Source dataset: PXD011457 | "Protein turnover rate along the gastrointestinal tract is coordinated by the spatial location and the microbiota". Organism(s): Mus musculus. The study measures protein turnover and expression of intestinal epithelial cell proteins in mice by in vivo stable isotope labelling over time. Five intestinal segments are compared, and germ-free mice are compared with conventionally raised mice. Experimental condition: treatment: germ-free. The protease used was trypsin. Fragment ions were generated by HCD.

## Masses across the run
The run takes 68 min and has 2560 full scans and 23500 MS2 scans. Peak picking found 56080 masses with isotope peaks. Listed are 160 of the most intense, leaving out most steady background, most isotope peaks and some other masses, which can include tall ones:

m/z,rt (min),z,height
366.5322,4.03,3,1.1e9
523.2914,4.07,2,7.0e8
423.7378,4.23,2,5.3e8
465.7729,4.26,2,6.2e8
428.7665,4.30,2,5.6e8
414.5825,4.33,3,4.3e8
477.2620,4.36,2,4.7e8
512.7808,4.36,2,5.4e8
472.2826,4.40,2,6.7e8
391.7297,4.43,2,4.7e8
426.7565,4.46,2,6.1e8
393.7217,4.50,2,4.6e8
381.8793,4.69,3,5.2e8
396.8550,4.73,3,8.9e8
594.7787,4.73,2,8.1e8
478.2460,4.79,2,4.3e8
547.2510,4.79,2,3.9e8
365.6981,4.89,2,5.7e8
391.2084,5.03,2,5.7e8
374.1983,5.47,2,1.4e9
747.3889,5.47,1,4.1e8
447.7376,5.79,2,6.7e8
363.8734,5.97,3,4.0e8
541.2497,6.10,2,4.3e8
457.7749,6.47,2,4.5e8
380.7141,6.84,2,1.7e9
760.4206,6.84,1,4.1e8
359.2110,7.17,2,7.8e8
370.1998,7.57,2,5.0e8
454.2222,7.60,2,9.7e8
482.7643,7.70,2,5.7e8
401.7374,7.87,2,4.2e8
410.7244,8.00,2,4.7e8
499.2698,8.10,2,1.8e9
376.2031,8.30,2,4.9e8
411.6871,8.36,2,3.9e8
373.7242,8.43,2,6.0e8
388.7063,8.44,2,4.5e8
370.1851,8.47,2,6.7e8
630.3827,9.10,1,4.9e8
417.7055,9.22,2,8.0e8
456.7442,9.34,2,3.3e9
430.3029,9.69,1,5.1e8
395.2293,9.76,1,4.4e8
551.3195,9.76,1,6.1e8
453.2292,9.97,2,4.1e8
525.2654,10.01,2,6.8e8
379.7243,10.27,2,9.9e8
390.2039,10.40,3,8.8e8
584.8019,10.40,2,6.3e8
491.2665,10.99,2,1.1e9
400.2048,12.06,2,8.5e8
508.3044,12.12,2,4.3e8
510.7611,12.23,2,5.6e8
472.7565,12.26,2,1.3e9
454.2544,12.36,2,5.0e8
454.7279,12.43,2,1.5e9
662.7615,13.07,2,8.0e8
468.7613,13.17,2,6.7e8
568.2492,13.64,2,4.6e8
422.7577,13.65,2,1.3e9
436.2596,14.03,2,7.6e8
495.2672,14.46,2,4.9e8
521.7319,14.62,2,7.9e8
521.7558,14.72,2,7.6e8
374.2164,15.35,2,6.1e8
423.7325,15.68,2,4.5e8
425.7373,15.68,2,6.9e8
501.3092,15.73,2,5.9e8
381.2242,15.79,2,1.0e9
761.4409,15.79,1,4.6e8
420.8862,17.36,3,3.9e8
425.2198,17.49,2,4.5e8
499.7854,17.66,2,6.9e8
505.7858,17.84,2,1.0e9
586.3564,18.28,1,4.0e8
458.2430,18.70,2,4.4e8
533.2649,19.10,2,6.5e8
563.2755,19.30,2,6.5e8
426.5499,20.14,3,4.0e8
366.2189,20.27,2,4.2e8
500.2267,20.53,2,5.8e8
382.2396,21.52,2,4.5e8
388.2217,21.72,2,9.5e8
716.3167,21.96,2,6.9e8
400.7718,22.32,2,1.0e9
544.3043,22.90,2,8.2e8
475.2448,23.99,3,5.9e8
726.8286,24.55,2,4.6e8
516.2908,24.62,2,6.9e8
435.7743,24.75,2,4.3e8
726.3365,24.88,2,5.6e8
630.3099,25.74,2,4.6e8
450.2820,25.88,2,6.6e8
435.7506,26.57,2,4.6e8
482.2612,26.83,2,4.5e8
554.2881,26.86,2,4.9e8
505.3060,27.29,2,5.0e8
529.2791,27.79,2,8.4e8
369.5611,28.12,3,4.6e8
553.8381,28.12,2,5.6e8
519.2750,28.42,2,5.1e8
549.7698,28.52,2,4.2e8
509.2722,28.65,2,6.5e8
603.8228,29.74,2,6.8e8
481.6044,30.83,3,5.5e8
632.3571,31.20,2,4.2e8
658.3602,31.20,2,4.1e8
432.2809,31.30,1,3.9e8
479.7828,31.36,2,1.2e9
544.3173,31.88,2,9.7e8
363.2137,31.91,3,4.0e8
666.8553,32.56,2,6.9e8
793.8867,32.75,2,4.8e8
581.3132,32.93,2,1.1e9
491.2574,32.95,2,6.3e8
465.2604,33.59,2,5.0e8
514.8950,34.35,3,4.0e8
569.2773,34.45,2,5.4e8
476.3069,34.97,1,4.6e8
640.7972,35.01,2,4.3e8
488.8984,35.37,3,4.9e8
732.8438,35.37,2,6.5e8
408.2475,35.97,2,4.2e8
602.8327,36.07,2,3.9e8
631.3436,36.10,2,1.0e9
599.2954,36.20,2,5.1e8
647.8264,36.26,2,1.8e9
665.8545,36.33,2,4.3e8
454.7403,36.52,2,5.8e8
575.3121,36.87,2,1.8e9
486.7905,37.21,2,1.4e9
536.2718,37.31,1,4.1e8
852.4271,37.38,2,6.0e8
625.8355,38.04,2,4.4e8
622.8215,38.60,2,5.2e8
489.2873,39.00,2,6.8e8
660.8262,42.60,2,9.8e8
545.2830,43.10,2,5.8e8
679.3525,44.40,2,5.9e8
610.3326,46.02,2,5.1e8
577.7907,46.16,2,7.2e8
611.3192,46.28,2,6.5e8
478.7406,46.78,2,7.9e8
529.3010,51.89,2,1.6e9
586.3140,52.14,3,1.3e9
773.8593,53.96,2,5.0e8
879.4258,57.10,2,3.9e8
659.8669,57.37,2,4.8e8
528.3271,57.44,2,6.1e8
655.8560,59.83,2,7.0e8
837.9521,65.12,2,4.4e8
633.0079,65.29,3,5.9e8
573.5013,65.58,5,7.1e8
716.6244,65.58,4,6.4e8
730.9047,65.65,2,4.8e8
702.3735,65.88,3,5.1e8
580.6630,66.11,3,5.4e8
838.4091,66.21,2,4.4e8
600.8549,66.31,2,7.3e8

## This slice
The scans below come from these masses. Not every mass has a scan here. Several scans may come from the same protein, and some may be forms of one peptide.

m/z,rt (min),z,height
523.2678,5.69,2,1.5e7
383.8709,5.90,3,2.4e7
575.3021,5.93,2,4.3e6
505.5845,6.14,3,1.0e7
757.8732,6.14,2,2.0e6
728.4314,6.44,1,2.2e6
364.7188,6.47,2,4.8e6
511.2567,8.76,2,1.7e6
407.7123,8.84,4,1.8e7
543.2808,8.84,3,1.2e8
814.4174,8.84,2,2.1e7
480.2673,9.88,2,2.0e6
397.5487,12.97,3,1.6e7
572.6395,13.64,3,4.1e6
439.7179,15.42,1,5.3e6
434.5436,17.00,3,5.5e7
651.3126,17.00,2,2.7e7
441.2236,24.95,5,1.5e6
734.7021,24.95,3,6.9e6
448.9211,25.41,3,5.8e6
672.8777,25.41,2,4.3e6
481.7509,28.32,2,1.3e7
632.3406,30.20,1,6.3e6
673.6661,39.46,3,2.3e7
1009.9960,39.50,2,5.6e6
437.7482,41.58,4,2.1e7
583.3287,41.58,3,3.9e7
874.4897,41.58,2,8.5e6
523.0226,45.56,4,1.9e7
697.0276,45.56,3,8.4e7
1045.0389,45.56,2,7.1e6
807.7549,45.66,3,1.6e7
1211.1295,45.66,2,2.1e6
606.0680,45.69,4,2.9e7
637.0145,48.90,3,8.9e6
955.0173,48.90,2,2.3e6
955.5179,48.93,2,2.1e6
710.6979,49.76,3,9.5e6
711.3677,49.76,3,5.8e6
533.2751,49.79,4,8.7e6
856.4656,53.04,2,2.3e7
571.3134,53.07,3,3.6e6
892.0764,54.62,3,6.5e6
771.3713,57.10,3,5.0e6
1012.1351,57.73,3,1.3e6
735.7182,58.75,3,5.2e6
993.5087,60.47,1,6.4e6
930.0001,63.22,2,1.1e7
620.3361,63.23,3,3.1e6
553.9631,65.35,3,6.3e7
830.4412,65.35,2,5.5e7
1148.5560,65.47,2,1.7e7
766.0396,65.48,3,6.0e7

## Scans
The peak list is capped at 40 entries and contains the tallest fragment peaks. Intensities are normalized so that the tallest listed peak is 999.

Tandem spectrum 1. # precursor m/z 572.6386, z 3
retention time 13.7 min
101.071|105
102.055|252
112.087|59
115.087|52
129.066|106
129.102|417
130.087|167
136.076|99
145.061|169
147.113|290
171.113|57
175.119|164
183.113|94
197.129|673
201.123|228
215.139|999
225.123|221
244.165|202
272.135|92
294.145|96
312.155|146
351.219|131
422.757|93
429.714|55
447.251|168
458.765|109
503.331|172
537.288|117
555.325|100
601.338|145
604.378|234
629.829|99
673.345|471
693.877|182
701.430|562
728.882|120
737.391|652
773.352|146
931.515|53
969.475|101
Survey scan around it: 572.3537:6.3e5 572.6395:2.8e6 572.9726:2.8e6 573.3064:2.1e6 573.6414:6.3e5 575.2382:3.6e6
Peak identities: {"immonium Q": 101.071, "a1": 102.055, "immonium R-NH3": 112.087, "y1-H2O": 129.102, "y1-NH3": 130.087, "SG internal": 145.061, "y1": 147.113, "LS-H2O internal": 183.113, "LS internal": 201.123, "a2": 215.139, "b2-H2O": 225.123, "b3-H2O": 312.155, "y6++": 351.219, "y4": 503.331, "PTSIR internal": 555.325, "y10++": 601.338, "y5": 604.378, "y12++": 693.877, "y6": 701.430, "y13-NH3++": 728.882, "y13++": 737.391, "y8": 931.515}
Possible sequences:
1. ELSGQNRTEPTSIRK: almost certain, 99%
Source protein: Ladinin-1 (Lad1, P57016)

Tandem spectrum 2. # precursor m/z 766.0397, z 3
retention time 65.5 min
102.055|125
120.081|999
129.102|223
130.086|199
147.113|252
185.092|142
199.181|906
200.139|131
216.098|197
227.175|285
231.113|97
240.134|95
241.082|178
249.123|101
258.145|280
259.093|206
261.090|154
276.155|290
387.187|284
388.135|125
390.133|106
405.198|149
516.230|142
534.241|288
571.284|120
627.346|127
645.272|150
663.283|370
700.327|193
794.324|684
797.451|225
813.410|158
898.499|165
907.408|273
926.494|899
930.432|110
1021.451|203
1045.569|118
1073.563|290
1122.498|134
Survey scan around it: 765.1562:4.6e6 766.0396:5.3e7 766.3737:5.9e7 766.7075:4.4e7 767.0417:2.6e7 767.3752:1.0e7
Peak identities: {"immonium E": 102.055, "immonium F": 120.081, "y1-H2O": 129.102, "y1-NH3": 130.086, "y1": 147.113, "a2": 199.181, "TN internal": 216.098, "b2": 227.175, "FT-H2O internal": 231.113, "EE-H2O internal": 241.082, "FT internal": 249.123, "y2-H2O": 258.145, "EE internal": 259.093, "ME internal": 261.090, "y2": 276.155, "y3-H2O": 387.187, "EEE internal": 388.135, "MEE internal": 390.133, "y3": 405.198, "y4-H2O": 516.230, "y4": 534.241, "b5": 627.346, "y5-H2O": 645.272, "y5": 663.283, "y6": 794.324, "b7": 797.451, "a8": 898.499, "y7": 907.408, "b8": 926.494, "y8": 1021.451, "a9": 1045.569, "b9": 1073.563, "y9": 1122.498}
Possible sequences:
1. LLEDRVAEFTTNLMEEEEK: almost certain, 99%
Source protein: Myosin-9 (Myh9, Q8VDD5)

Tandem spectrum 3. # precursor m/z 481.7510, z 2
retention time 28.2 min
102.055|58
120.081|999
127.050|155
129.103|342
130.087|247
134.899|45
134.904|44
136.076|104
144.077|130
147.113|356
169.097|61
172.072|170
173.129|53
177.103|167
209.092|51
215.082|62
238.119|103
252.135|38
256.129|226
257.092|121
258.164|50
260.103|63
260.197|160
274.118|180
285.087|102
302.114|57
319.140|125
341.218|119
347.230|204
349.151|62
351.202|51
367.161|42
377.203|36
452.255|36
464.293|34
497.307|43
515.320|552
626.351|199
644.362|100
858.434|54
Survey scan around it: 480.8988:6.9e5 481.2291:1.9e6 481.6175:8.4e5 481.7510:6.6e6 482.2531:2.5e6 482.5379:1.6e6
Peak identities: {"immonium E": 102.055, "immonium F": 120.081, "y1-H2O": 129.103, "y1-NH3": 130.087, "a2": 144.077, "y1": 147.113, "PA internal": 169.097, "b2": 172.072, "PAS-H2O internal": 238.119, "PAS internal": 256.129, "y5++": 258.164, "y2": 260.197, "b3-NH3": 302.114, "b3": 319.140, "y3": 347.230, "y5-H2O": 497.307, "y5": 515.320, "y6-H2O": 626.351, "y6": 644.362}
Possible sequences:
1. NGFEPASLK: almost certain, 99%
Source protein: Myosin-9 (Myh9, Q8VDD5)

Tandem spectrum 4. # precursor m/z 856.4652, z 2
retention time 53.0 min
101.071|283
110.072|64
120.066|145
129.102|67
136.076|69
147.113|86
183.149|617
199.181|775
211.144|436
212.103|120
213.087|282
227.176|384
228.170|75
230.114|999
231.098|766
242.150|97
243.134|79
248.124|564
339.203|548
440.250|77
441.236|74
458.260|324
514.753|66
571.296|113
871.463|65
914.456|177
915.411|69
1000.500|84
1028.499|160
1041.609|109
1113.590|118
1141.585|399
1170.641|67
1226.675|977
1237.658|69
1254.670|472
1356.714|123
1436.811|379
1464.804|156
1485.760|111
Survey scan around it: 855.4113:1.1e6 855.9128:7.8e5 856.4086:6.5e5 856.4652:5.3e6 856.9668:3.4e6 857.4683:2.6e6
Peak identities: {"immonium Q": 101.071, "y1": 120.066, "LP-CO internal": 183.149, "a2": 199.181, "LP internal": 211.144, "b2": 227.176, "y2-H2O": 230.114, "y2-NH3": 231.098, "IQ internal": 242.150, "LE internal": 243.134, "y2": 248.124, "PIQ internal": 339.203, "y4-H2O": 440.250, "y4-NH3": 441.236, "y4": 458.260, "b10++": 571.296, "b8": 914.456, "y9": 1041.609, "a10": 1113.590, "b10": 1141.585, "y10": 1170.641, "a11": 1226.675, "b11": 1254.670, "y12": 1356.714, "a13": 1436.811, "b13": 1464.804, "y13": 1485.760}
Possible sequences:
1. LLEGEESRINLPIQT: almost certain, 98%
Source protein: Desmin (Des, P31001)

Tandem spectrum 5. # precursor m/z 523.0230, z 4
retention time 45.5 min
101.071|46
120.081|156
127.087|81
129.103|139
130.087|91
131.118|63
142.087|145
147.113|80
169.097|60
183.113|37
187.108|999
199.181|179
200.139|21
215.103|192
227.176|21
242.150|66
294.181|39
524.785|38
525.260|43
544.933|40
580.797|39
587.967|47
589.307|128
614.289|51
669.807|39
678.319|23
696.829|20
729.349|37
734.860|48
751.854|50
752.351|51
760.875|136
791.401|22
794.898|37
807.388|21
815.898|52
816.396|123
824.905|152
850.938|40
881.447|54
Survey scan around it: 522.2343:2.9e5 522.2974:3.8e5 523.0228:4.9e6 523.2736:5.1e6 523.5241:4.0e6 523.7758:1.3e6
Peak identities: {"immonium Q": 101.071, "immonium F": 120.081, "y1-H2O": 129.103, "y1-NH3": 130.087, "y1": 147.113, "a2": 187.108, "LL-CO internal": 199.181, "b2": 215.103, "LL internal": 227.176, "LQ internal": 242.150, "y2": 294.181, "y8++": 524.785, "y9-NH3++": 580.797, "y14+++": 587.967, "y9++": 589.307, "y12++": 760.875, "y13-H2O++": 815.898, "y13-NH3++": 816.396, "y13++": 824.905, "y14++": 881.447}
Possible sequences:
1. DVLLQVEDERRNAEQFK: almost certain, 99%
Source protein: Myosin-9 (Myh9, Q8VDD5)

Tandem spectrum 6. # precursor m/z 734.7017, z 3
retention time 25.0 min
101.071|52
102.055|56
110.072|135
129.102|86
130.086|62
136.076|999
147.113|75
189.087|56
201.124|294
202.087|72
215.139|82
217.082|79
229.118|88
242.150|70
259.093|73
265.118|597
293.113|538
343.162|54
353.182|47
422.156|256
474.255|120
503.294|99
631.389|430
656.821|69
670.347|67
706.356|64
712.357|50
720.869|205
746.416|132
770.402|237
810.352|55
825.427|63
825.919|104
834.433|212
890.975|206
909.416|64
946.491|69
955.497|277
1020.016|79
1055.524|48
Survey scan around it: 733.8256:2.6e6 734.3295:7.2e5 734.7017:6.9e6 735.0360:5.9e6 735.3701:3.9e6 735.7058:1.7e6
Peak identities: {"immonium Q": 101.071, "immonium E": 102.055, "immonium H": 110.072, "y1-H2O": 129.102, "y1-NH3": 130.086, "immonium Y": 136.076, "y1": 147.113, "VT internal": 201.124, "DL internal": 229.118, "LQ internal": 242.150, "EE internal": 259.093, "a2": 265.118, "b2": 293.113, "b3": 422.156, "y5": 631.389, "y12++": 670.347, "y13-NH3++": 712.357, "y13++": 720.869, "y6": 746.416, "y14++": 770.402, "y15-H2O++": 825.427, "y15-NH3++": 825.919, "y15++": 834.433, "y16++": 890.975, "y17-H2O++": 946.491, "y17++": 955.497, "y18++": 1020.016, "y9": 1055.524}
Possible sequences:
1. YEELQVTAGRHGDDLRNTK: almost certain, 99%
Source protein: Keratin, type II cytoskeletal 6A (Krt6a, P50446) (or a close relative), a common contaminant

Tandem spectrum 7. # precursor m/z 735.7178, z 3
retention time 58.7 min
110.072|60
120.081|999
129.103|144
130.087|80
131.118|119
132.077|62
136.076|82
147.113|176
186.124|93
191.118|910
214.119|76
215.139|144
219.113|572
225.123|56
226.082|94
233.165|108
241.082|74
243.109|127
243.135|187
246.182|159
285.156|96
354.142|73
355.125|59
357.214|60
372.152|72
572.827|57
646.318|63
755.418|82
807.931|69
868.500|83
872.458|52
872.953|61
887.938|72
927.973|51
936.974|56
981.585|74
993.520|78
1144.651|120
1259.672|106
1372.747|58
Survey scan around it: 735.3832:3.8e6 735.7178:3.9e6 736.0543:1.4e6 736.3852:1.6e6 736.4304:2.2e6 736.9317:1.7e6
Peak identities: {"immonium H": 110.072, "immonium F": 120.081, "y1-H2O": 129.103, "y1-NH3": 130.087, "immonium Y": 136.076, "y1": 147.113, "a2": 191.118, "LE-CO internal": 215.139, "b2": 219.113, "LE-H2O internal": 225.123, "NQ internal": 243.109, "LE internal": 243.135, "y2": 246.182, "SHE internal": 354.142, "y3-H2O": 357.214, "ENQ internal": 372.152, "y9++": 572.827, "y6": 755.418, "y13++": 807.931, "y7": 868.500, "y14++": 872.458, "y14++ M+1": 872.953, "y15-H2O++": 927.973, "y15++": 936.974, "y8": 981.585, "y16++": 993.520, "y9": 1144.651, "y10": 1259.672, "y11": 1372.747}
Possible sequences:
1. AFLEENQLDYIIRSHEVK via the M+1 peak: almost certain, 99%
Source protein: Serine/threonine-protein phosphatase 5 (Ppp5c, Q60676)

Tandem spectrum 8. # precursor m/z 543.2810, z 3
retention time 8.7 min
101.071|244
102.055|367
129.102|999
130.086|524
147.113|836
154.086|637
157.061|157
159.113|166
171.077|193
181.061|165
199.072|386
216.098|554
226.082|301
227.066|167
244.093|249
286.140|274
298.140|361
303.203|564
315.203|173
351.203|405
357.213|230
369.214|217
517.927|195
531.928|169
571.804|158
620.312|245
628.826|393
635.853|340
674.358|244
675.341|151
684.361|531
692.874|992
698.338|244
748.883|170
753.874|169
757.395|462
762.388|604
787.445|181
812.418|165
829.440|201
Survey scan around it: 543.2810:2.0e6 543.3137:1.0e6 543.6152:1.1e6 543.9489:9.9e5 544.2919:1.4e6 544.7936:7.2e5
Peak identities: {"immonium Q": 101.071, "immonium E": 102.055, "y1-H2O": 129.102, "y1-NH3": 130.086, "y1": 147.113, "a2": 216.098, "b2-H2O": 226.082, "b2-NH3": 227.066, "b2": 244.093, "b10++": 620.312, "y10++": 635.853, "y5": 674.358, "b11-H2O++": 675.341, "y11-NH3++": 684.361, "y11++": 692.874, "y12-NH3++": 748.883, "y12++": 757.395, "y6": 787.445}
Possible sequences:
1. NENARQQLERQNK: almost certain, 99%
Source protein: Myosin-9 (Myh9, Q8VDD5)

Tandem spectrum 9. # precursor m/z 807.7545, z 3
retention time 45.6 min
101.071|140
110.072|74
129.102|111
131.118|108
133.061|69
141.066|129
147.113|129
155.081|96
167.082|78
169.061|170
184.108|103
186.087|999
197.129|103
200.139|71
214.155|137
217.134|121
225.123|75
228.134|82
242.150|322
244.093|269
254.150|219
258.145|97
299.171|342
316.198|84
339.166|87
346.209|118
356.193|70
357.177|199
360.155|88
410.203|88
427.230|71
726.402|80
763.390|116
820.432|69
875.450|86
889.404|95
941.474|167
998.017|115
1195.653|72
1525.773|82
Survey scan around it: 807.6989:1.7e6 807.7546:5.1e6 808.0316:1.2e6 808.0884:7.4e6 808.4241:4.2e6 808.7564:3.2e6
Peak identities: {"immonium Q": 101.071, "immonium H": 110.072, "y1-H2O": 129.102, "y1": 147.113, "b2-NH3": 169.061, "b2": 186.087, "NL-CO internal": 200.139, "LQ-CO internal": 214.155, "NL internal": 228.134, "LQ internal": 242.150, "DQ internal": 244.093, "y2-NH3": 258.145, "b3": 299.171, "y3": 346.209, "NLQ internal": 356.193, "QID internal": 357.177, "b4-NH3": 410.203, "b4": 427.230, "y6": 726.402, "y13++": 763.390, "y15-NH3++": 875.450, "y16++": 941.474, "y17++": 998.017, "y10": 1195.653, "y13": 1525.773}
Possible sequences:
1. ANLQIDQINTDLNLERSHAQK: highly likely, 90%
Source protein: Myosin-9 (Myh9, Q8VDD5)

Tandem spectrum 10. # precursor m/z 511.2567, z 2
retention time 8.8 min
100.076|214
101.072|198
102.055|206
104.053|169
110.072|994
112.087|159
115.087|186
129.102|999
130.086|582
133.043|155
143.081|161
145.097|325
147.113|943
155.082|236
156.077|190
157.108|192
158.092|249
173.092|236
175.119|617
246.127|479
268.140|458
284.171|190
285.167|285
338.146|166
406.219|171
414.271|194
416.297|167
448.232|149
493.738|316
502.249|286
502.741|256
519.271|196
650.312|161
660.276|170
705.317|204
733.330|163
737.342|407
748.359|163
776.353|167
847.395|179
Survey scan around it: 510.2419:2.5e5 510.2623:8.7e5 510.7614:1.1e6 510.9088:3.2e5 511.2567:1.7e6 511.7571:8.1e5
Peak identities: {"a1": 101.072, "immonium M": 104.053, "immonium R-NH3": 112.087, "y1-H2O": 157.108, "y1-NH3": 158.092, "y1": 175.119, "b2-NH3": 268.140, "b2": 285.167, "y4": 448.232, "p-H2O++": 502.249, "p-NH3++": 502.741, "y5": 519.271, "y6": 650.312, "b6": 705.317, "y7": 737.342, "a7": 748.359, "b7": 776.353, "b8": 847.395}
Possible sequences:
1. QRSMAMAAR: almost certain, 99%
Source protein: Myosin-9 (Myh9, Q8VDD5)

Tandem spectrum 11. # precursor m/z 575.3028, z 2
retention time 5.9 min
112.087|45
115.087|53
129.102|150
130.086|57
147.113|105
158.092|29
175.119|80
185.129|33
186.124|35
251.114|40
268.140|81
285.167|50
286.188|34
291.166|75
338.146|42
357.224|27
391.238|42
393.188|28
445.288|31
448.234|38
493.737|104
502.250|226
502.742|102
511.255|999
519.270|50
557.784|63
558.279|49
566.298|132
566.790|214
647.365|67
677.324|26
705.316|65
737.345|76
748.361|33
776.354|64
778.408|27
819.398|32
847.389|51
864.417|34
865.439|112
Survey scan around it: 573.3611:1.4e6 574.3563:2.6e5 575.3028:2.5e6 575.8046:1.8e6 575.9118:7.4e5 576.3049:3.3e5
Relative to scan 10, the neutral mass is about 128.09 Da heavier. Shared peaks include that scan's b2, b6, b7 and b8. Shifted by that mass: scan 10's y5 to 647.365 (y6 here), y6 to 778.408 (y7 here), y7 to 865.439 (y8 here).
Peak identities: {"immonium R-NH3": 112.087, "y1-H2O": 129.102, "y1-NH3": 130.086, "y1": 147.113, "b2-NH3": 268.140, "b2": 285.167, "y2-NH3": 286.188, "y3-NH3": 357.224, "y4": 445.288, "b9-NH3++": 493.737, "b9++": 502.250, "p-H2O++": 566.298, "p-NH3++": 566.790, "y6": 647.365, "a6": 677.324, "b6": 705.316, "a7": 748.361, "b7": 776.354, "y7": 778.408, "a8": 819.398, "b8": 847.389, "y8": 865.439}
Possible sequences:
1. QRSMAMAARK: almost certain, 99%
Source protein: Myosin-9 (Myh9, Q8VDD5)

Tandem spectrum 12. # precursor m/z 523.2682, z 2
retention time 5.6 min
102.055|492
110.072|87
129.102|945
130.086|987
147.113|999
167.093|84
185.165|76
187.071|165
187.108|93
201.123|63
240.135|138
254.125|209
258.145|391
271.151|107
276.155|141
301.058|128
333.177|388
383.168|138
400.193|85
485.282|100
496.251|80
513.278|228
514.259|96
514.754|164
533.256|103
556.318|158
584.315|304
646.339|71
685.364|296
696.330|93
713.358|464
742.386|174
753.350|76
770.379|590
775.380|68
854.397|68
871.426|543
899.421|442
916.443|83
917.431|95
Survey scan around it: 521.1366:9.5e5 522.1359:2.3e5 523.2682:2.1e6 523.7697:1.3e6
Peak identities: {"immonium E": 102.055, "y1-H2O": 129.102, "y1-NH3": 130.086, "y1": 147.113, "EG internal": 187.071, "b2-NH3": 254.125, "y2-H2O": 258.145, "b2": 271.151, "y2": 276.155, "y3": 333.177, "b3-NH3": 383.168, "b3": 400.193, "a4": 485.282, "b4-NH3": 496.251, "b4": 513.278, "p-H2O++": 514.259, "p-NH3++": 514.754, "y5": 533.256, "a5": 556.318, "b5": 584.315, "y6": 646.339, "a6": 685.364, "b6-NH3": 696.330, "b6": 713.358, "a7": 742.386, "b7-NH3": 753.350, "b7": 770.379, "y7": 775.380, "a8": 871.426, "b8": 899.421}
Possible sequences:
1. NRELAEGEK: almost certain, 99%
Source protein: Ladinin-1 (Lad1, P57016)

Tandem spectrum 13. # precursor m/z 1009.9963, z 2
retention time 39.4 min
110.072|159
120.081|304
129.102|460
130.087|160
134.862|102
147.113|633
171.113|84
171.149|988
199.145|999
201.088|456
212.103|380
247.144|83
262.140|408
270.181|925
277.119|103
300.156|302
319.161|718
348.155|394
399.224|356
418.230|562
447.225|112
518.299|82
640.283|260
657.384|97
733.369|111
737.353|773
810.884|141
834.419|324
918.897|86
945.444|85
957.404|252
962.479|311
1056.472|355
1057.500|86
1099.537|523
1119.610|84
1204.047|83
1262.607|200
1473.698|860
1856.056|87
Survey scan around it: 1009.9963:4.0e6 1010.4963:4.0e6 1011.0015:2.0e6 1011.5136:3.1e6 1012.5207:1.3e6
Peak identities: {"immonium H": 110.072, "immonium F": 120.081, "y1-H2O": 129.102, "y1-NH3": 130.087, "y1": 147.113, "VA internal": 171.113, "a2": 171.149, "b2": 199.145, "AE internal": 201.088, "PN internal": 212.103, "y2": 262.140, "b3": 270.181, "EF internal": 277.119, "VAE internal": 300.156, "y3": 319.161, "AEF internal": 348.155, "b4": 399.224, "y4": 418.230, "VAEF internal": 447.225, "PNYHQ internal": 640.283, "y7": 733.369, "y13++": 737.353, "y14++": 810.884, "y8": 834.419, "y9-NH3": 945.444, "y9": 962.479, "b9": 1057.500, "y10": 1099.537, "y11": 1262.607, "y13": 1473.698}
Possible sequences:
1. VVAEFPNYHQTSEVVGDK: almost certain, 99%
Source protein: Gastrotropin (Fabp6, P51162)

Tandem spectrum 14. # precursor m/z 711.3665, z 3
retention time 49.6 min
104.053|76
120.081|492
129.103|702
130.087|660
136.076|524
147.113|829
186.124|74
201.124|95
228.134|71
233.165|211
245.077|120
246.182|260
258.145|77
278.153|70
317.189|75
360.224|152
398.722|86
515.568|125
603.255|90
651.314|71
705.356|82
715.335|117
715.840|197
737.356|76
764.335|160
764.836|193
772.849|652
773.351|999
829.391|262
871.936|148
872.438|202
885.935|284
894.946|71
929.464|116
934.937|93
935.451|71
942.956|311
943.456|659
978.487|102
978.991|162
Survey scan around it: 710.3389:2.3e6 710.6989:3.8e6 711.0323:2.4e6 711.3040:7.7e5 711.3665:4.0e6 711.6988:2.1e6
Peak identities: {"immonium M": 104.053, "y1-H2O": 129.103, "y1-NH3": 130.087, "immonium Y": 136.076, "y1": 147.113, "LN internal": 228.134, "b2": 245.077, "y2": 246.182, "y3": 360.224, "b5": 603.255, "b11++": 715.335, "b11++ M+1": 715.840, "b12-NH3++": 764.335, "b12-NH3++ M+1": 764.836, "b12++": 772.849, "b12++ M+1": 773.351, "b13++": 829.391, "b14++": 885.935, "b15++": 942.956, "b15++ M+1": 943.456}
Possible sequences:
1. DEMARHLREYQDLLNVK via the M+2 peak: almost certain, 99%
Source protein: Desmin (Des, P31001)

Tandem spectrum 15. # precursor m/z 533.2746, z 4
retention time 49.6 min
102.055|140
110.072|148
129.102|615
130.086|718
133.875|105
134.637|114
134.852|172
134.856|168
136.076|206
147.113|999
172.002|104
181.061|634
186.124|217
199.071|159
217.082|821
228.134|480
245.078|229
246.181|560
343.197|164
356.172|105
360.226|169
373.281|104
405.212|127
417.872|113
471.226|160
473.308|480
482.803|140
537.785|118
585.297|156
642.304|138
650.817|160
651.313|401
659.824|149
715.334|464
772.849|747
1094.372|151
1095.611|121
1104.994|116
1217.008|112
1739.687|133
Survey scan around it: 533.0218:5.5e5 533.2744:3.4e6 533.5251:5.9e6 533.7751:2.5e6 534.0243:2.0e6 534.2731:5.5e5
Peak identities: {"immonium E": 102.055, "immonium H": 110.072, "y1-H2O": 129.102, "y1-NH3": 130.086, "immonium Y": 136.076, "y1": 147.113, "a2": 217.082, "LN internal": 228.134, "b2": 245.078, "y2": 246.181, "y3-NH3": 343.197, "y3": 360.226, "y4": 473.308, "b10-H2O++": 642.304, "b10++": 651.313, "b11++": 715.334, "b12++": 772.849}
Possible sequences:
1. DEMARHLREYQDLLNVK: almost certain, 99%
Source protein: Desmin (Des, P31001)

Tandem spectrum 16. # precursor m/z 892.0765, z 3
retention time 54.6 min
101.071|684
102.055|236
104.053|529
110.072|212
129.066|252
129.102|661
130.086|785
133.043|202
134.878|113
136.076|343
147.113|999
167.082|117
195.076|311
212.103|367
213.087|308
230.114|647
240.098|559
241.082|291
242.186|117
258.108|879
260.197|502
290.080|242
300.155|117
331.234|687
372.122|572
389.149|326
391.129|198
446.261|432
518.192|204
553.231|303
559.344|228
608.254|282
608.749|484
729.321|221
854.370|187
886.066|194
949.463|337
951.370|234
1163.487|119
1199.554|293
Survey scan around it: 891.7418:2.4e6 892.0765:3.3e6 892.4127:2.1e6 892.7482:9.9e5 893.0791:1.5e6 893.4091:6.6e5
Peak identities: {"a1": 101.071, "immonium E": 102.055, "immonium M": 104.053, "immonium H": 110.072, "y1-H2O": 129.102, "y1-NH3": 130.086, "immonium C(cam)": 133.043, "immonium Y": 136.076, "y1": 147.113, "a2": 230.114, "b2-H2O": 240.098, "b2-NH3": 241.082, "y2-H2O": 242.186, "b2": 258.108, "y2": 260.197, "C[Carbamidomethyl]E internal": 290.080, "IDA internal": 300.155, "y3": 331.234, "b3-NH3": 372.122, "b3": 389.149, "TC[Carbamidomethyl]E internal": 391.129, "y4": 446.261, "C[Carbamidomethyl]EID internal": 518.192, "b8++": 553.231, "y5": 559.344, "b9-H2O++": 608.254, "b9-NH3++": 608.749, "b11-NH3++": 729.321, "b13-NH3++": 854.370, "p-NH3+++": 886.066, "y8": 949.463, "b7-NH3": 951.370, "b18-NH3++": 1163.487, "y10": 1199.554}
Possible sequences:
1. QEMMEYRHQIQSYTC[Carbamidomethyl]EIDALK via the M+1 peak: almost certain, 99%
Source protein: Desmin (Des, P31001)

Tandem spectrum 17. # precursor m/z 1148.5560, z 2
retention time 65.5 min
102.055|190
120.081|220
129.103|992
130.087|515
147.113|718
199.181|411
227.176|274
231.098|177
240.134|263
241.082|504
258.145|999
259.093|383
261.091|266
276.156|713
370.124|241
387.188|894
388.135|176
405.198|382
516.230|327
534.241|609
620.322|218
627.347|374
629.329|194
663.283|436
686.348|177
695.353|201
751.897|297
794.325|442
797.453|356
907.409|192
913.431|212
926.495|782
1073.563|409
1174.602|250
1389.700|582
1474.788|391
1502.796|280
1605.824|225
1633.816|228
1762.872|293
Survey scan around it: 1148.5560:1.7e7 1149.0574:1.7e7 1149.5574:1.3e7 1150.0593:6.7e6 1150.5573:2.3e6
Same neutral mass as scan 2, in a different charge state and at about the same time. The peaks in common include that scan's b9, y1, y2, y3, y4, y5, y6 and y7.
Peak identities: {"immonium E": 102.055, "immonium F": 120.081, "y1-H2O": 129.103, "y1-NH3": 130.087, "y1": 147.113, "a2": 199.181, "b2": 227.176, "EE-CO internal": 231.098, "EE-H2O internal": 241.082, "y2-H2O": 258.145, "EE internal": 259.093, "ME internal": 261.091, "y2": 276.156, "EEE-H2O internal": 370.124, "y3-H2O": 387.188, "EEE internal": 388.135, "y3": 405.198, "y4-H2O": 516.230, "y4": 534.241, "b5": 627.347, "b11-H2O++": 629.329, "y5": 663.283, "b12-H2O++": 686.348, "b12++": 695.353, "b13++": 751.897, "y6": 794.325, "b7": 797.453, "y7": 907.409, "y15++": 913.431, "b8": 926.495, "b9": 1073.563, "b10": 1174.602, "b12": 1389.700, "a13": 1474.788, "b13": 1502.796, "a14": 1605.824, "b14": 1633.816, "b15": 1762.872}
Possible sequences:
1. LLEDRVAEFTTNLMEEEEK: almost certain, 99%
Source protein: Myosin-9 (Myh9, Q8VDD5)

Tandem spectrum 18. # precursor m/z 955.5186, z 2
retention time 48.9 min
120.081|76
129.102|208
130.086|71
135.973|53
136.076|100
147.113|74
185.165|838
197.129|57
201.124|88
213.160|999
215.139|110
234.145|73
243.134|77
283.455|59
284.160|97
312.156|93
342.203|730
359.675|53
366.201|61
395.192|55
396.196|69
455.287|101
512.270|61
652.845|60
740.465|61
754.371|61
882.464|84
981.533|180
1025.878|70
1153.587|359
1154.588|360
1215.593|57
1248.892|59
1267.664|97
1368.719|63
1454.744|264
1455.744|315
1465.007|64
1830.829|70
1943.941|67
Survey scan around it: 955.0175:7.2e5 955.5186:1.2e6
Peak identities: {"y1-H2O": 129.102, "y1-NH3": 130.086, "immonium Y": 136.076, "y1": 147.113, "a2": 185.165, "TI-H2O internal": 197.129, "IS internal": 201.124, "b2": 213.160, "TI internal": 215.139, "y2": 234.145, "EI internal": 243.134, "b3": 342.203, "b4": 455.287, "y7": 882.464, "y8": 981.533, "y10": 1153.587, "y10 M+1": 1154.588, "y13": 1454.744, "y13 M+1": 1455.744}
Possible sequences:
1. LVEISTIGDVTYERVSK via the M+1 peak: almost certain, 99%
Source protein: Gastrotropin (Fabp6, P51162)

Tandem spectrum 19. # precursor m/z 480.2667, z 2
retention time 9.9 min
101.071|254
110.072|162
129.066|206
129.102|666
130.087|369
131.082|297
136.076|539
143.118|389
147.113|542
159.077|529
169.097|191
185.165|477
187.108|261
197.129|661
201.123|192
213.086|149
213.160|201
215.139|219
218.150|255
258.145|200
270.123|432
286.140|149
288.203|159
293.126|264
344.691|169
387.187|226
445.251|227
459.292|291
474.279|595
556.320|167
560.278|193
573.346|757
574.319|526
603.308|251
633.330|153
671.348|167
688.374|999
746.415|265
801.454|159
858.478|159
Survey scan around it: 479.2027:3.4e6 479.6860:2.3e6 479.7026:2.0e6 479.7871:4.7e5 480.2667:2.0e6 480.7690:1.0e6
Peak identities: {"y1-H2O": 129.102, "y1-NH3": 130.087, "a2": 131.082, "y1": 147.113, "b2": 159.077, "GLD internal": 286.140, "y6++": 344.691, "b4": 387.187, "y4": 474.279, "y5-NH3": 556.320, "y5": 573.346, "y6-NH3": 671.348, "y6": 688.374, "y7": 801.454, "y8": 858.478}
Possible sequences:
1. TGLDVGRNK: almost certain, 99%
Source protein: Mitochondrial transcription rescue factor 1 (Mtres1, Q9CQF4)

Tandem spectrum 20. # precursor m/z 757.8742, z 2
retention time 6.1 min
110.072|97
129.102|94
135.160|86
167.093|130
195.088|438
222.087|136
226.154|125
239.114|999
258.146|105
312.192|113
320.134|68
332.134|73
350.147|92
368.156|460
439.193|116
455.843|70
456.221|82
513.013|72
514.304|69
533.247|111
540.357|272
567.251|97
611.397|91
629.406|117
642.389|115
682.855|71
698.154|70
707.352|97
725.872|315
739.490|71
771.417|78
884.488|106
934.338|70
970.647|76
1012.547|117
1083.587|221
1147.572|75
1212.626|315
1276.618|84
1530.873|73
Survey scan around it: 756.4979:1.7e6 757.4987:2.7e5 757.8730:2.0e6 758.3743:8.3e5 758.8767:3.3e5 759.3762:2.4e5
Peak identities: {"immonium H": 110.072, "y1-H2O": 129.102, "b2": 239.114, "y2-NH3": 258.146, "b3-H2O": 350.147, "b3": 368.156, "b4": 439.193, "b5": 567.251, "y5": 707.352, "p-CH4SO++": 725.872, "y7-CH4SO": 884.488, "y8-CH4SO": 1012.547, "y9-CH4SO": 1083.587, "y9": 1147.572, "y10-CH4SO": 1212.626, "y10": 1276.618}
Possible sequences:
1. THEAQIQEM[Oxidation]RQK: highly likely, 90%
Source protein: Myosin-9 (Myh9, Q8VDD5)

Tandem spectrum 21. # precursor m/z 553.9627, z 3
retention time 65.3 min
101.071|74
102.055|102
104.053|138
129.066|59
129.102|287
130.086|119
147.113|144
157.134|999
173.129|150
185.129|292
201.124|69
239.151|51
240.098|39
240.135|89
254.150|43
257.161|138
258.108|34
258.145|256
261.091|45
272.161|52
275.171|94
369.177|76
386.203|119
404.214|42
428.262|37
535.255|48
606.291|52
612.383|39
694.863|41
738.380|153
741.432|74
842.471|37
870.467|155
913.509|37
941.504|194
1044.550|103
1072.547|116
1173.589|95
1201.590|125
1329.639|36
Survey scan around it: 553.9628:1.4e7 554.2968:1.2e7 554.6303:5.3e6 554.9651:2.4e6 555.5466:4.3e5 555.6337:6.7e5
Peak identities: {"immonium Q": 101.071, "immonium E": 102.055, "immonium M": 104.053, "y1-H2O": 129.102, "y1-NH3": 130.086, "y1": 147.113, "a2": 157.134, "LS-CO internal": 173.129, "b2": 185.129, "LS internal": 201.124, "EQ-H2O internal": 240.098, "b3-H2O": 254.150, "y2-H2O": 257.161, "EQ internal": 258.108, "y2-NH3": 258.145, "ME internal": 261.091, "b3": 272.161, "y2": 275.171, "y3-H2O": 386.203, "y3": 404.214, "SLAR internal": 428.262, "y4": 535.255, "y5": 606.291, "b6": 612.383, "y12++": 694.863, "y13++": 738.380}
Possible sequences:
1. ALSLARALEEAMEQK: almost certain, 99%
Source protein: Myosin-9 (Myh9, Q8VDD5)

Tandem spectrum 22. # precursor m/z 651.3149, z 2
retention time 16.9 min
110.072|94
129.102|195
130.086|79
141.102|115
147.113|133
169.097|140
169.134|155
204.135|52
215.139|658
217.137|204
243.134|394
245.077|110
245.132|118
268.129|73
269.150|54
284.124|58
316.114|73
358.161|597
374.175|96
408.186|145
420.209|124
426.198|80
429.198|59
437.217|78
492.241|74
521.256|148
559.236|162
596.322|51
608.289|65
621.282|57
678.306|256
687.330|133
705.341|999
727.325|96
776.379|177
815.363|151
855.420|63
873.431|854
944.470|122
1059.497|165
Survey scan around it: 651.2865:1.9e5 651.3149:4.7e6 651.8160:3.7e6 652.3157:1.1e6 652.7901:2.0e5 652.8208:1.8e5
Peak identities: {"y1-H2O": 129.102, "y1-NH3": 130.086, "AP-CO internal": 141.102, "y1": 147.113, "AP internal": 169.097, "a2": 215.139, "b2": 243.134, "ED internal": 245.077, "DAP internal": 284.124, "EDA internal": 316.114, "b3": 358.161, "y4": 420.209, "b4": 429.198, "y9++": 437.217, "y5": 521.256, "PSTSAD internal": 559.236, "y6": 608.289, "y7-H2O": 687.330, "y7": 705.341, "y8": 776.379, "y9-H2O": 855.420, "y9": 873.431, "y10": 944.470, "y11": 1059.497}
Possible sequences:
1. IEDAPAPSTSADK: almost certain, 99%
Source protein: Nuclear autoantigenic sperm protein (Nasp, Q99MD9)

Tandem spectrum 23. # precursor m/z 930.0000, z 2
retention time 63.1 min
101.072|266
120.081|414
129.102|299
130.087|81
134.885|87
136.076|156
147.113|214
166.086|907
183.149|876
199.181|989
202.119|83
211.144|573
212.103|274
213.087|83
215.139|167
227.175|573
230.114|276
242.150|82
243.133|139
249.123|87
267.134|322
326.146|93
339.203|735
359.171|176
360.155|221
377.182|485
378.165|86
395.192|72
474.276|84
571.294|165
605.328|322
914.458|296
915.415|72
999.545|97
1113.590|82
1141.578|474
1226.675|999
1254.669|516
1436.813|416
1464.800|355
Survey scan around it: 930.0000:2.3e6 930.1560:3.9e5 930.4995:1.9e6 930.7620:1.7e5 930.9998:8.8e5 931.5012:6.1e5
Against scan 4, this peptide measures about 147.07 Da heavier. Shared peaks include that scan's b2, b8, b10, b10++, b11 and b13. Moved by the same mass: that scan's y1 to 267.134 (y2 here), y2 to 395.192 (y3 here), y4 to 605.328 (y5 here).
Peak identities: {"immonium Q": 101.072, "immonium F": 120.081, "y1": 166.086, "LP-CO internal": 183.149, "a2": 199.181, "QT-CO internal": 202.119, "LP internal": 211.144, "QT-H2O internal": 212.103, "LE-CO internal": 215.139, "b2": 227.175, "QT internal": 230.114, "IQ internal": 242.150, "LE internal": 243.133, "y2-H2O": 249.123, "y2": 267.134, "PIQ internal": 339.203, "y3-H2O": 377.182, "y3-NH3": 378.165, "y3": 395.192, "b10++": 571.294, "y5": 605.328, "b8": 914.458, "a10": 1113.590, "b10": 1141.578, "a11": 1226.675, "b11": 1254.669, "a13": 1436.813, "b13": 1464.800}
Possible sequences:
1. LLEGEESRINLPIQTF: highly likely, 90%
Source protein: Desmin (Des, P31001)

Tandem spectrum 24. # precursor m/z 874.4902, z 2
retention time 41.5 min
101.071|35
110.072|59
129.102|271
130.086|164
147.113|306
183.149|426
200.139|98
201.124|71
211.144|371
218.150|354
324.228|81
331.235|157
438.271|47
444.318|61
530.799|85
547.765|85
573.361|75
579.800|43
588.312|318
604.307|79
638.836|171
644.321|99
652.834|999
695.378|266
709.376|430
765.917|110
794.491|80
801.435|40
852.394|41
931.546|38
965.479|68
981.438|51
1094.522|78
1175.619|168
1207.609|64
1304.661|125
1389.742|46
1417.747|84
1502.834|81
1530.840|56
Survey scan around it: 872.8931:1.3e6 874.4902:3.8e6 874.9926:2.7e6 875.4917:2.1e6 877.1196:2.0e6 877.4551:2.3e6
Peak identities: {"immonium H": 110.072, "y1-H2O": 129.102, "y1-NH3": 130.086, "y1": 147.113, "a2": 183.149, "y2-H2O": 200.139, "y2-NH3": 201.124, "b2": 211.144, "y2": 218.150, "b3": 324.228, "y3": 331.235, "b4": 438.271, "y4": 444.318, "b9++": 530.799, "y5": 573.361, "b10-NH3++": 579.800, "b10++": 588.312, "b11-NH3++": 644.321, "b11++": 652.834, "b12++": 709.376, "b13++": 765.917, "b7": 794.491, "b14++": 801.435, "b8": 931.546, "b10": 1175.619, "b11": 1304.661, "a12": 1389.742, "b12": 1417.747, "a13": 1502.834, "b13": 1530.840}
Possible sequences:
1. PLLNSIRHEDELLAK: almost certain, 99%
Source protein: Myosin-9 (Myh9, Q8VDD5)

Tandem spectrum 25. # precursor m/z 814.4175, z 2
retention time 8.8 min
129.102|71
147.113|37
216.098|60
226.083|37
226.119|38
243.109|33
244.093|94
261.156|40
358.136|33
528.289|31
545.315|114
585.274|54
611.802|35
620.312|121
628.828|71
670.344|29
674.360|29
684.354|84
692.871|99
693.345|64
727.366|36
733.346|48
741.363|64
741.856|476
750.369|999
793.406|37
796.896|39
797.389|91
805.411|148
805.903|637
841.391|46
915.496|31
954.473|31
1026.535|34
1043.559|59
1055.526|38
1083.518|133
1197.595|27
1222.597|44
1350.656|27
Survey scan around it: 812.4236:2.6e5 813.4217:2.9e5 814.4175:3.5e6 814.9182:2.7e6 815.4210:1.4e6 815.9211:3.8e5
The same neutral mass as scan 8, in a different charge state and at about the same time. Recurring here: that scan's b2, b10++, y1, y5 and y11++.
Peak identities: {"y1-H2O": 129.102, "y1": 147.113, "a2": 216.098, "b2-H2O": 226.083, "QN internal": 243.109, "b2": 244.093, "y2": 261.156, "b3": 358.136, "y4-NH3": 528.289, "y4": 545.315, "b5": 585.274, "b10-NH3++": 611.802, "b10++": 620.312, "y5": 674.360, "y11++": 692.871, "b12++": 741.363, "p-H2O++": 805.411, "p-NH3++": 805.903, "b7": 841.391, "y7": 915.496, "b8": 954.473, "y8-NH3": 1026.535, "y8": 1043.559, "a9": 1055.526, "b9": 1083.518, "b10-NH3": 1222.597, "b11-NH3": 1350.656}
Possible sequences:
1. NENARQQLERQNK: almost certain, 99%
Source protein: Myosin-9 (Myh9, Q8VDD5)

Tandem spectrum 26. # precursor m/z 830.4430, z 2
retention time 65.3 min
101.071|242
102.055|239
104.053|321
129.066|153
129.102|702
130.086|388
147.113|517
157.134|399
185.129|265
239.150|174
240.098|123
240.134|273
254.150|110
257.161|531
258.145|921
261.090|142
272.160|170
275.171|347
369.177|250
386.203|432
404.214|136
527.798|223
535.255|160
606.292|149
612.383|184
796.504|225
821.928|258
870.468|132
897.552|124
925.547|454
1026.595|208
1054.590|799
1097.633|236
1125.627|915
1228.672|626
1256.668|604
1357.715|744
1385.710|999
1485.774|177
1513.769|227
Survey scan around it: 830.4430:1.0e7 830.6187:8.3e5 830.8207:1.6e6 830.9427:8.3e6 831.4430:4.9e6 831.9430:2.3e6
The same neutral mass as scan 21, at another charge and at about the same time. Recurring here: scan 21's b2, b3, b6, y1, y2, y3, y4 and y5.
Peak identities: {"immonium Q": 101.071, "immonium E": 102.055, "immonium M": 104.053, "y1-H2O": 129.102, "y1-NH3": 130.086, "y1": 147.113, "a2": 157.134, "b2": 185.129, "b3-H2O": 254.150, "y2-H2O": 257.161, "y2-NH3": 258.145, "ME internal": 261.090, "b3": 272.160, "y2": 275.171, "y3-H2O": 386.203, "y3": 404.214, "b10++": 527.798, "y4": 535.255, "y5": 606.292, "b6": 612.383, "b8": 796.504, "p-NH3++": 821.928, "a9": 897.552, "b9": 925.547, "a10": 1026.595, "b10": 1054.590, "a11": 1097.633, "b11": 1125.627, "a12": 1228.672, "b12": 1256.668, "a13": 1357.715, "b13": 1385.710, "a14": 1485.774, "b14": 1513.769}
Possible sequences:
1. ALSLARALEEAMEQK: almost certain, 99%
Source protein: Myosin-9 (Myh9, Q8VDD5)

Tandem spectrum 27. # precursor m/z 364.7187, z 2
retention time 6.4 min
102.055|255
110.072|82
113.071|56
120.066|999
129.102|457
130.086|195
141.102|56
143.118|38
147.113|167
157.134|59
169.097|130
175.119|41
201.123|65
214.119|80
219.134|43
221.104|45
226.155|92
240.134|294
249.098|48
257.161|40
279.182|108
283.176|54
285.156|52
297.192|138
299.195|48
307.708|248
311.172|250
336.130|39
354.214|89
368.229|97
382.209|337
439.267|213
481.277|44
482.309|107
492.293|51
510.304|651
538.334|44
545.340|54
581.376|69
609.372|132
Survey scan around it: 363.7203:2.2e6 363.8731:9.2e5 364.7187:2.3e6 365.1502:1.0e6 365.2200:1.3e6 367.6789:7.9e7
Peak identities: {"y1-H2O": 102.055, "y1": 120.066, "PA-CO internal": 141.102, "PA internal": 169.097, "y2-H2O": 201.123, "AAA internal": 214.119, "y2": 219.134, "b2": 226.155, "PAA internal": 240.134, "b3-H2O": 279.182, "AAAA internal": 285.156, "b3": 297.192, "PAAA internal": 311.172, "b4": 368.229, "PAAAA internal": 382.209, "b5": 439.267, "PAAAAV internal": 481.277, "a6": 482.309, "b6-H2O": 492.293, "b6": 510.304, "a7": 581.376, "b7": 609.372}
Possible sequences:
1. KPAAAAVT: almost certain, 98%
Source protein: Histone H1.2 (H1-2, P15864)

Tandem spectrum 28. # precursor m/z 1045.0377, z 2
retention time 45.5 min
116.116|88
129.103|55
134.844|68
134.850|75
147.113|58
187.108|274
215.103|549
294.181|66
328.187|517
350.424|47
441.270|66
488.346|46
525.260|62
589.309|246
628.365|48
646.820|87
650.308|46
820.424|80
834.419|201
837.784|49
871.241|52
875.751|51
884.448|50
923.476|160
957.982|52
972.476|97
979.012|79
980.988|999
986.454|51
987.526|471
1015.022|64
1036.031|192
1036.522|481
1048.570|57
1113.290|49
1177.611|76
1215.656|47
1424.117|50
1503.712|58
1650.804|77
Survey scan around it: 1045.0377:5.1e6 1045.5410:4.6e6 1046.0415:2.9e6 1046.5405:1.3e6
The same neutral mass as scan 5, in a different charge state and at about the same time. Recurring here: that scan's b2, y1, y2 and y9++.
Peak identities: {"y1-H2O": 129.103, "y1": 147.113, "a2": 187.108, "b2": 215.103, "y2": 294.181, "b3": 328.187, "b4": 441.270, "y9++": 589.309, "y10++": 646.820, "b14++": 834.419, "y16-NH3++": 979.012, "y16++": 987.526, "p-H2O++": 1036.031, "p-NH3++": 1036.522, "y8": 1048.570, "y9": 1177.611, "y12-NH3": 1503.712, "b14-NH3": 1650.804}
Possible sequences:
1. DVLLQVEDERRNAEQFK: almost certain, 99%
Source protein: Myosin-9 (Myh9, Q8VDD5)

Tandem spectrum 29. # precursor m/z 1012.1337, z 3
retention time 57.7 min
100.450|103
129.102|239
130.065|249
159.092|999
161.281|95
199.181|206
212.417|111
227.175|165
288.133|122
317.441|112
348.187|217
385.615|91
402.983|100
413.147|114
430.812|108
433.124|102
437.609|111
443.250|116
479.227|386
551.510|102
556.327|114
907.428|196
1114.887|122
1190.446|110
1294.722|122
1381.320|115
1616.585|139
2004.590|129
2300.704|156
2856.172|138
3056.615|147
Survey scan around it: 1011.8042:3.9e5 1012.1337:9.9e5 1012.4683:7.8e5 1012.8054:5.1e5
Peak identities: {"y1-H2O": 129.102, "immonium W": 159.092, "a2": 199.181, "b2": 227.175, "TW internal": 288.133, "y3": 348.187, "ITEV internal": 443.250, "y4": 479.227, "b5": 556.327, "y9": 907.428}
Possible sequences:
1. IITEVQQDGQDFTWSQSYSGGNIMSNK via the M+1 peak: about even, 50%
Source protein: Gastrotropin (Fabp6, P51162), if the peptide is right

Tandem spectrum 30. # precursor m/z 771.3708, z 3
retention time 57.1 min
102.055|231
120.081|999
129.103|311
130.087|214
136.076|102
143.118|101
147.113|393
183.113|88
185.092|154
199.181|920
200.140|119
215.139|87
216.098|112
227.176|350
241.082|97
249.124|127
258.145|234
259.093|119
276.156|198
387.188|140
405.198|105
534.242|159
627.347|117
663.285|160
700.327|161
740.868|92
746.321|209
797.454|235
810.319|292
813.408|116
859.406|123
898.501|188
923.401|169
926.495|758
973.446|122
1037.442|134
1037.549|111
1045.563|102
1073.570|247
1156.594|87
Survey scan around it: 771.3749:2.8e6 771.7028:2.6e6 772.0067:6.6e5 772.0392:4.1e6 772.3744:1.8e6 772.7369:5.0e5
Relative to scan 17, the neutral mass is about 15.99 Da heavier. Recurring here: scan 17's b7, b8, b9, y1, y2, y3, y4 and y5. Shifted by that mass: that scan's y6 to 810.319, y7 to 923.401.
Peak identities: {"immonium E": 102.055, "immonium F": 120.081, "y1-H2O": 129.103, "y1-NH3": 130.087, "y1": 147.113, "a2": 199.181, "TN internal": 216.098, "b2": 227.176, "EE-H2O internal": 241.082, "FT internal": 249.124, "y2-H2O": 258.145, "EE internal": 259.093, "y2": 276.156, "y3-H2O": 387.188, "y3": 405.198, "y4": 534.242, "b5": 627.347, "y5": 663.285, "y6-CH4SO": 746.321, "b7": 797.454, "y6": 810.319, "y7-CH4SO": 859.406, "a8": 898.501, "y7": 923.401, "b8": 926.495, "y8-CH4SO": 973.446, "y8": 1037.442, "a9": 1045.563, "b9": 1073.570, "b10-H2O": 1156.594}
Possible sequences:
1. LLEDRVAEFTTNLM[Oxidation]EEEEK: almost certain, 99%
Source protein: Myosin-9 (Myh9, Q8VDD5)

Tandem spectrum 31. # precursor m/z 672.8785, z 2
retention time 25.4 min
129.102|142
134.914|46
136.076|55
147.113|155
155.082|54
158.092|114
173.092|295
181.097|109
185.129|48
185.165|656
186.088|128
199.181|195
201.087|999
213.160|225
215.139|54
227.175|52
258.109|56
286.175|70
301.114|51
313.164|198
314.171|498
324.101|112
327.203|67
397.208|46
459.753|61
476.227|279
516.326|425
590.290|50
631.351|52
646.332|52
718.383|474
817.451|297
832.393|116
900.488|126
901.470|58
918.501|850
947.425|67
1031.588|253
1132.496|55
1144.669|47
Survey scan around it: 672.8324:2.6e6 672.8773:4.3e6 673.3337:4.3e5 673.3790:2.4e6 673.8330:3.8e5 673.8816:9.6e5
Peak identities: {"y1-H2O": 129.102, "y1": 147.113, "a2": 173.092, "II-CO internal": 199.181, "b2": 201.087, "IT internal": 215.139, "II internal": 227.175, "a3": 286.175, "b3": 314.171, "y9++": 459.753, "y5": 516.326, "y6": 631.351, "y7": 718.383, "y8": 817.451, "y9-H2O": 900.488, "y9-NH3": 901.470, "y9": 918.501, "y10": 1031.588, "y11": 1144.669}
Possible sequences:
1. AEIITVSDGRGVK: almost certain, 99%
Source protein: Vacuolar protein-sorting-associated protein 25 (Vps25, Q9CQ80)

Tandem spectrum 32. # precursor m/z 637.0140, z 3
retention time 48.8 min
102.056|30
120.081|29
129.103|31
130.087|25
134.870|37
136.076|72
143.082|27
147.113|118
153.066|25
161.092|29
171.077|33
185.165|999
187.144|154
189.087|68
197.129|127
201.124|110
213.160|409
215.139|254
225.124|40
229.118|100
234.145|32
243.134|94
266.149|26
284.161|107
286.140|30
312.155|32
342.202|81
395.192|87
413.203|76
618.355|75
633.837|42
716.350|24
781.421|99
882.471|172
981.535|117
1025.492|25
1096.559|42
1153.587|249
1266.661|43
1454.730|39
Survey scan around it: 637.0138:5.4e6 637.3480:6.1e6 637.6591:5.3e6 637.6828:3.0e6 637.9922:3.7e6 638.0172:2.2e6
Peak identities: {"immonium E": 102.056, "y1-H2O": 129.103, "y1-NH3": 130.087, "immonium Y": 136.076, "y1": 147.113, "ST-CO internal": 161.092, "ST-H2O internal": 171.077, "a2": 185.165, "TI-CO internal": 187.144, "ST internal": 189.087, "TI-H2O internal": 197.129, "IS internal": 201.124, "b2": 213.160, "TI internal": 215.139, "EI-H2O internal": 225.124, "VE internal": 229.118, "y2": 234.145, "EI internal": 243.134, "IGD internal": 286.140, "b3": 342.202, "y5": 618.355, "y11++": 633.837, "y6": 781.421, "y7": 882.471, "y8": 981.535, "y9": 1096.559, "y10": 1153.587, "y11": 1266.661, "y13": 1454.730}
Possible sequences:
1. LVEISTIGDVTYERVSK: almost certain, 99%
Source protein: Gastrotropin (Fabp6, P51162)

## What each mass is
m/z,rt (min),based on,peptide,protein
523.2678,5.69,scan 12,NRELAEGEK,Lad1
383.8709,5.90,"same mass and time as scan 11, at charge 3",QRSMAMAARK,Myh9
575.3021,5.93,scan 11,QRSMAMAARK,Myh9
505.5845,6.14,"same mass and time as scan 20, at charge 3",THEAQIQEM[Oxidation]RQK,Myh9
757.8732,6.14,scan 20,THEAQIQEM[Oxidation]RQK,Myh9
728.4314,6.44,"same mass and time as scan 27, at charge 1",KPAAAAVT,H1-2
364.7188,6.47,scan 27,KPAAAAVT,H1-2
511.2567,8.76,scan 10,QRSMAMAAR,Myh9
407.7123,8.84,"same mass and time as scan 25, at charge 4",NENARQQLERQNK,Myh9
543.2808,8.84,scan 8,NENARQQLERQNK,Myh9
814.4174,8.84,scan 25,NENARQQLERQNK,Myh9
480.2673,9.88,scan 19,TGLDVGRNK,Mtres1
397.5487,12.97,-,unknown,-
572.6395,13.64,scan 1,ELSGQNRTEPTSIRK,Lad1
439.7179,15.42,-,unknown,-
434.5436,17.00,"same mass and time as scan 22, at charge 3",IEDAPAPSTSADK,Nasp
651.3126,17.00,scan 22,IEDAPAPSTSADK,Nasp
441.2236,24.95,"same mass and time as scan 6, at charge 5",YEELQVTAGRHGDDLRNTK,"Krt6a (or a close relative), a contaminant"
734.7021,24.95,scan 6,YEELQVTAGRHGDDLRNTK,"Krt6a (or a close relative), a contaminant"
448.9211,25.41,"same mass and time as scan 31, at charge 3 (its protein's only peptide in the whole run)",AEIITVSDGRGVK,Vps25 (rests on one peptide)
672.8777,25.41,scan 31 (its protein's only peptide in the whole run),AEIITVSDGRGVK,Vps25 (rests on one peptide)
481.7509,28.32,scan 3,NGFEPASLK,Myh9
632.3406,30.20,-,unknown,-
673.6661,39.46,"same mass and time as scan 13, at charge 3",VVAEFPNYHQTSEVVGDK,Fabp6
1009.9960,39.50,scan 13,VVAEFPNYHQTSEVVGDK,Fabp6
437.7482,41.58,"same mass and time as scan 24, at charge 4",PLLNSIRHEDELLAK,Myh9
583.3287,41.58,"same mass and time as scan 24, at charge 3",PLLNSIRHEDELLAK,Myh9
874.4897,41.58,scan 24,PLLNSIRHEDELLAK,Myh9
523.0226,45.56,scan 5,DVLLQVEDERRNAEQFK,Myh9
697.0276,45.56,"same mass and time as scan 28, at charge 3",DVLLQVEDERRNAEQFK,Myh9
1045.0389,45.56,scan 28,DVLLQVEDERRNAEQFK,Myh9
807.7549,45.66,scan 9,ANLQIDQINTDLNLERSHAQK,Myh9
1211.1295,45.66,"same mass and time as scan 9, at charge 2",ANLQIDQINTDLNLERSHAQK,Myh9
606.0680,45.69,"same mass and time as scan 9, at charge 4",ANLQIDQINTDLNLERSHAQK,Myh9
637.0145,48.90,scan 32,LVEISTIGDVTYERVSK,Fabp6
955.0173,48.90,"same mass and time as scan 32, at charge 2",LVEISTIGDVTYERVSK,Fabp6
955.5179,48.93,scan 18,LVEISTIGDVTYERVSK via the M+1 peak,Fabp6
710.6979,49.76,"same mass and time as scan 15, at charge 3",DEMARHLREYQDLLNVK,Des
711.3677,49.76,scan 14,DEMARHLREYQDLLNVK via the M+2 peak,Des
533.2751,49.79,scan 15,DEMARHLREYQDLLNVK,Des
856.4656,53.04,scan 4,LLEGEESRINLPIQT,Des
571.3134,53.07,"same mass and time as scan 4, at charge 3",LLEGEESRINLPIQT,Des
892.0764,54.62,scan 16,QEMMEYRHQIQSYTC[Carbamidomethyl]EIDALK via the M+1 peak,Des
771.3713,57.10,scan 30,LLEDRVAEFTTNLM[Oxidation]EEEEK,Myh9
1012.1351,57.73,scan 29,IITEVQQDGQDFTWSQSYSGGNIMSNK via the M+1 peak (uncertain),"Fabp6, if the peptide is right"
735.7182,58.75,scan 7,AFLEENQLDYIIRSHEVK via the M+1 peak,Ppp5c
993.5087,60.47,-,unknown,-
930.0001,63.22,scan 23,LLEGEESRINLPIQTF,Des
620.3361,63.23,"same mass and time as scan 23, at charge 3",LLEGEESRINLPIQTF,Des
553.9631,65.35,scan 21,ALSLARALEEAMEQK,Myh9
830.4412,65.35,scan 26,ALSLARALEEAMEQK,Myh9
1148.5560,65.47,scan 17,LLEDRVAEFTTNLMEEEEK,Myh9
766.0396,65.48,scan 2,LLEDRVAEFTTNLMEEEEK,Myh9

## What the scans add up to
- Scans 1 and 12: 2 peptides of Ladinin-1 (Lad1, P57016). These scans cover residues 161-169 and 459-473 of its 528 residues.
- Scans 2, 3, 5, 8, 9, 10, 11, 17, 20, 21, 24, 25, 26, 28 and 30: 10 peptides of Myosin-9 (Myh9, Q8VDD5). These scans cover residues 39-47, 836-850, 996-1014, 1182-1193, 1478-1492, 1604-1613, 1755-1788 and 1846-1862 of its 1960 residues.
- Scans 4, 14, 15, 16 and 23: 4 peptides of Desmin (Des, P31001). These scans cover residues 318-338, 378-394 and 407-422 of its 469 residues.
- Scans 13, 18 and 32: 2 peptides of Gastrotropin (Fabp6, P51162). These scans cover residues 91-125 of its 128 residues. Scan 29 may belong here too.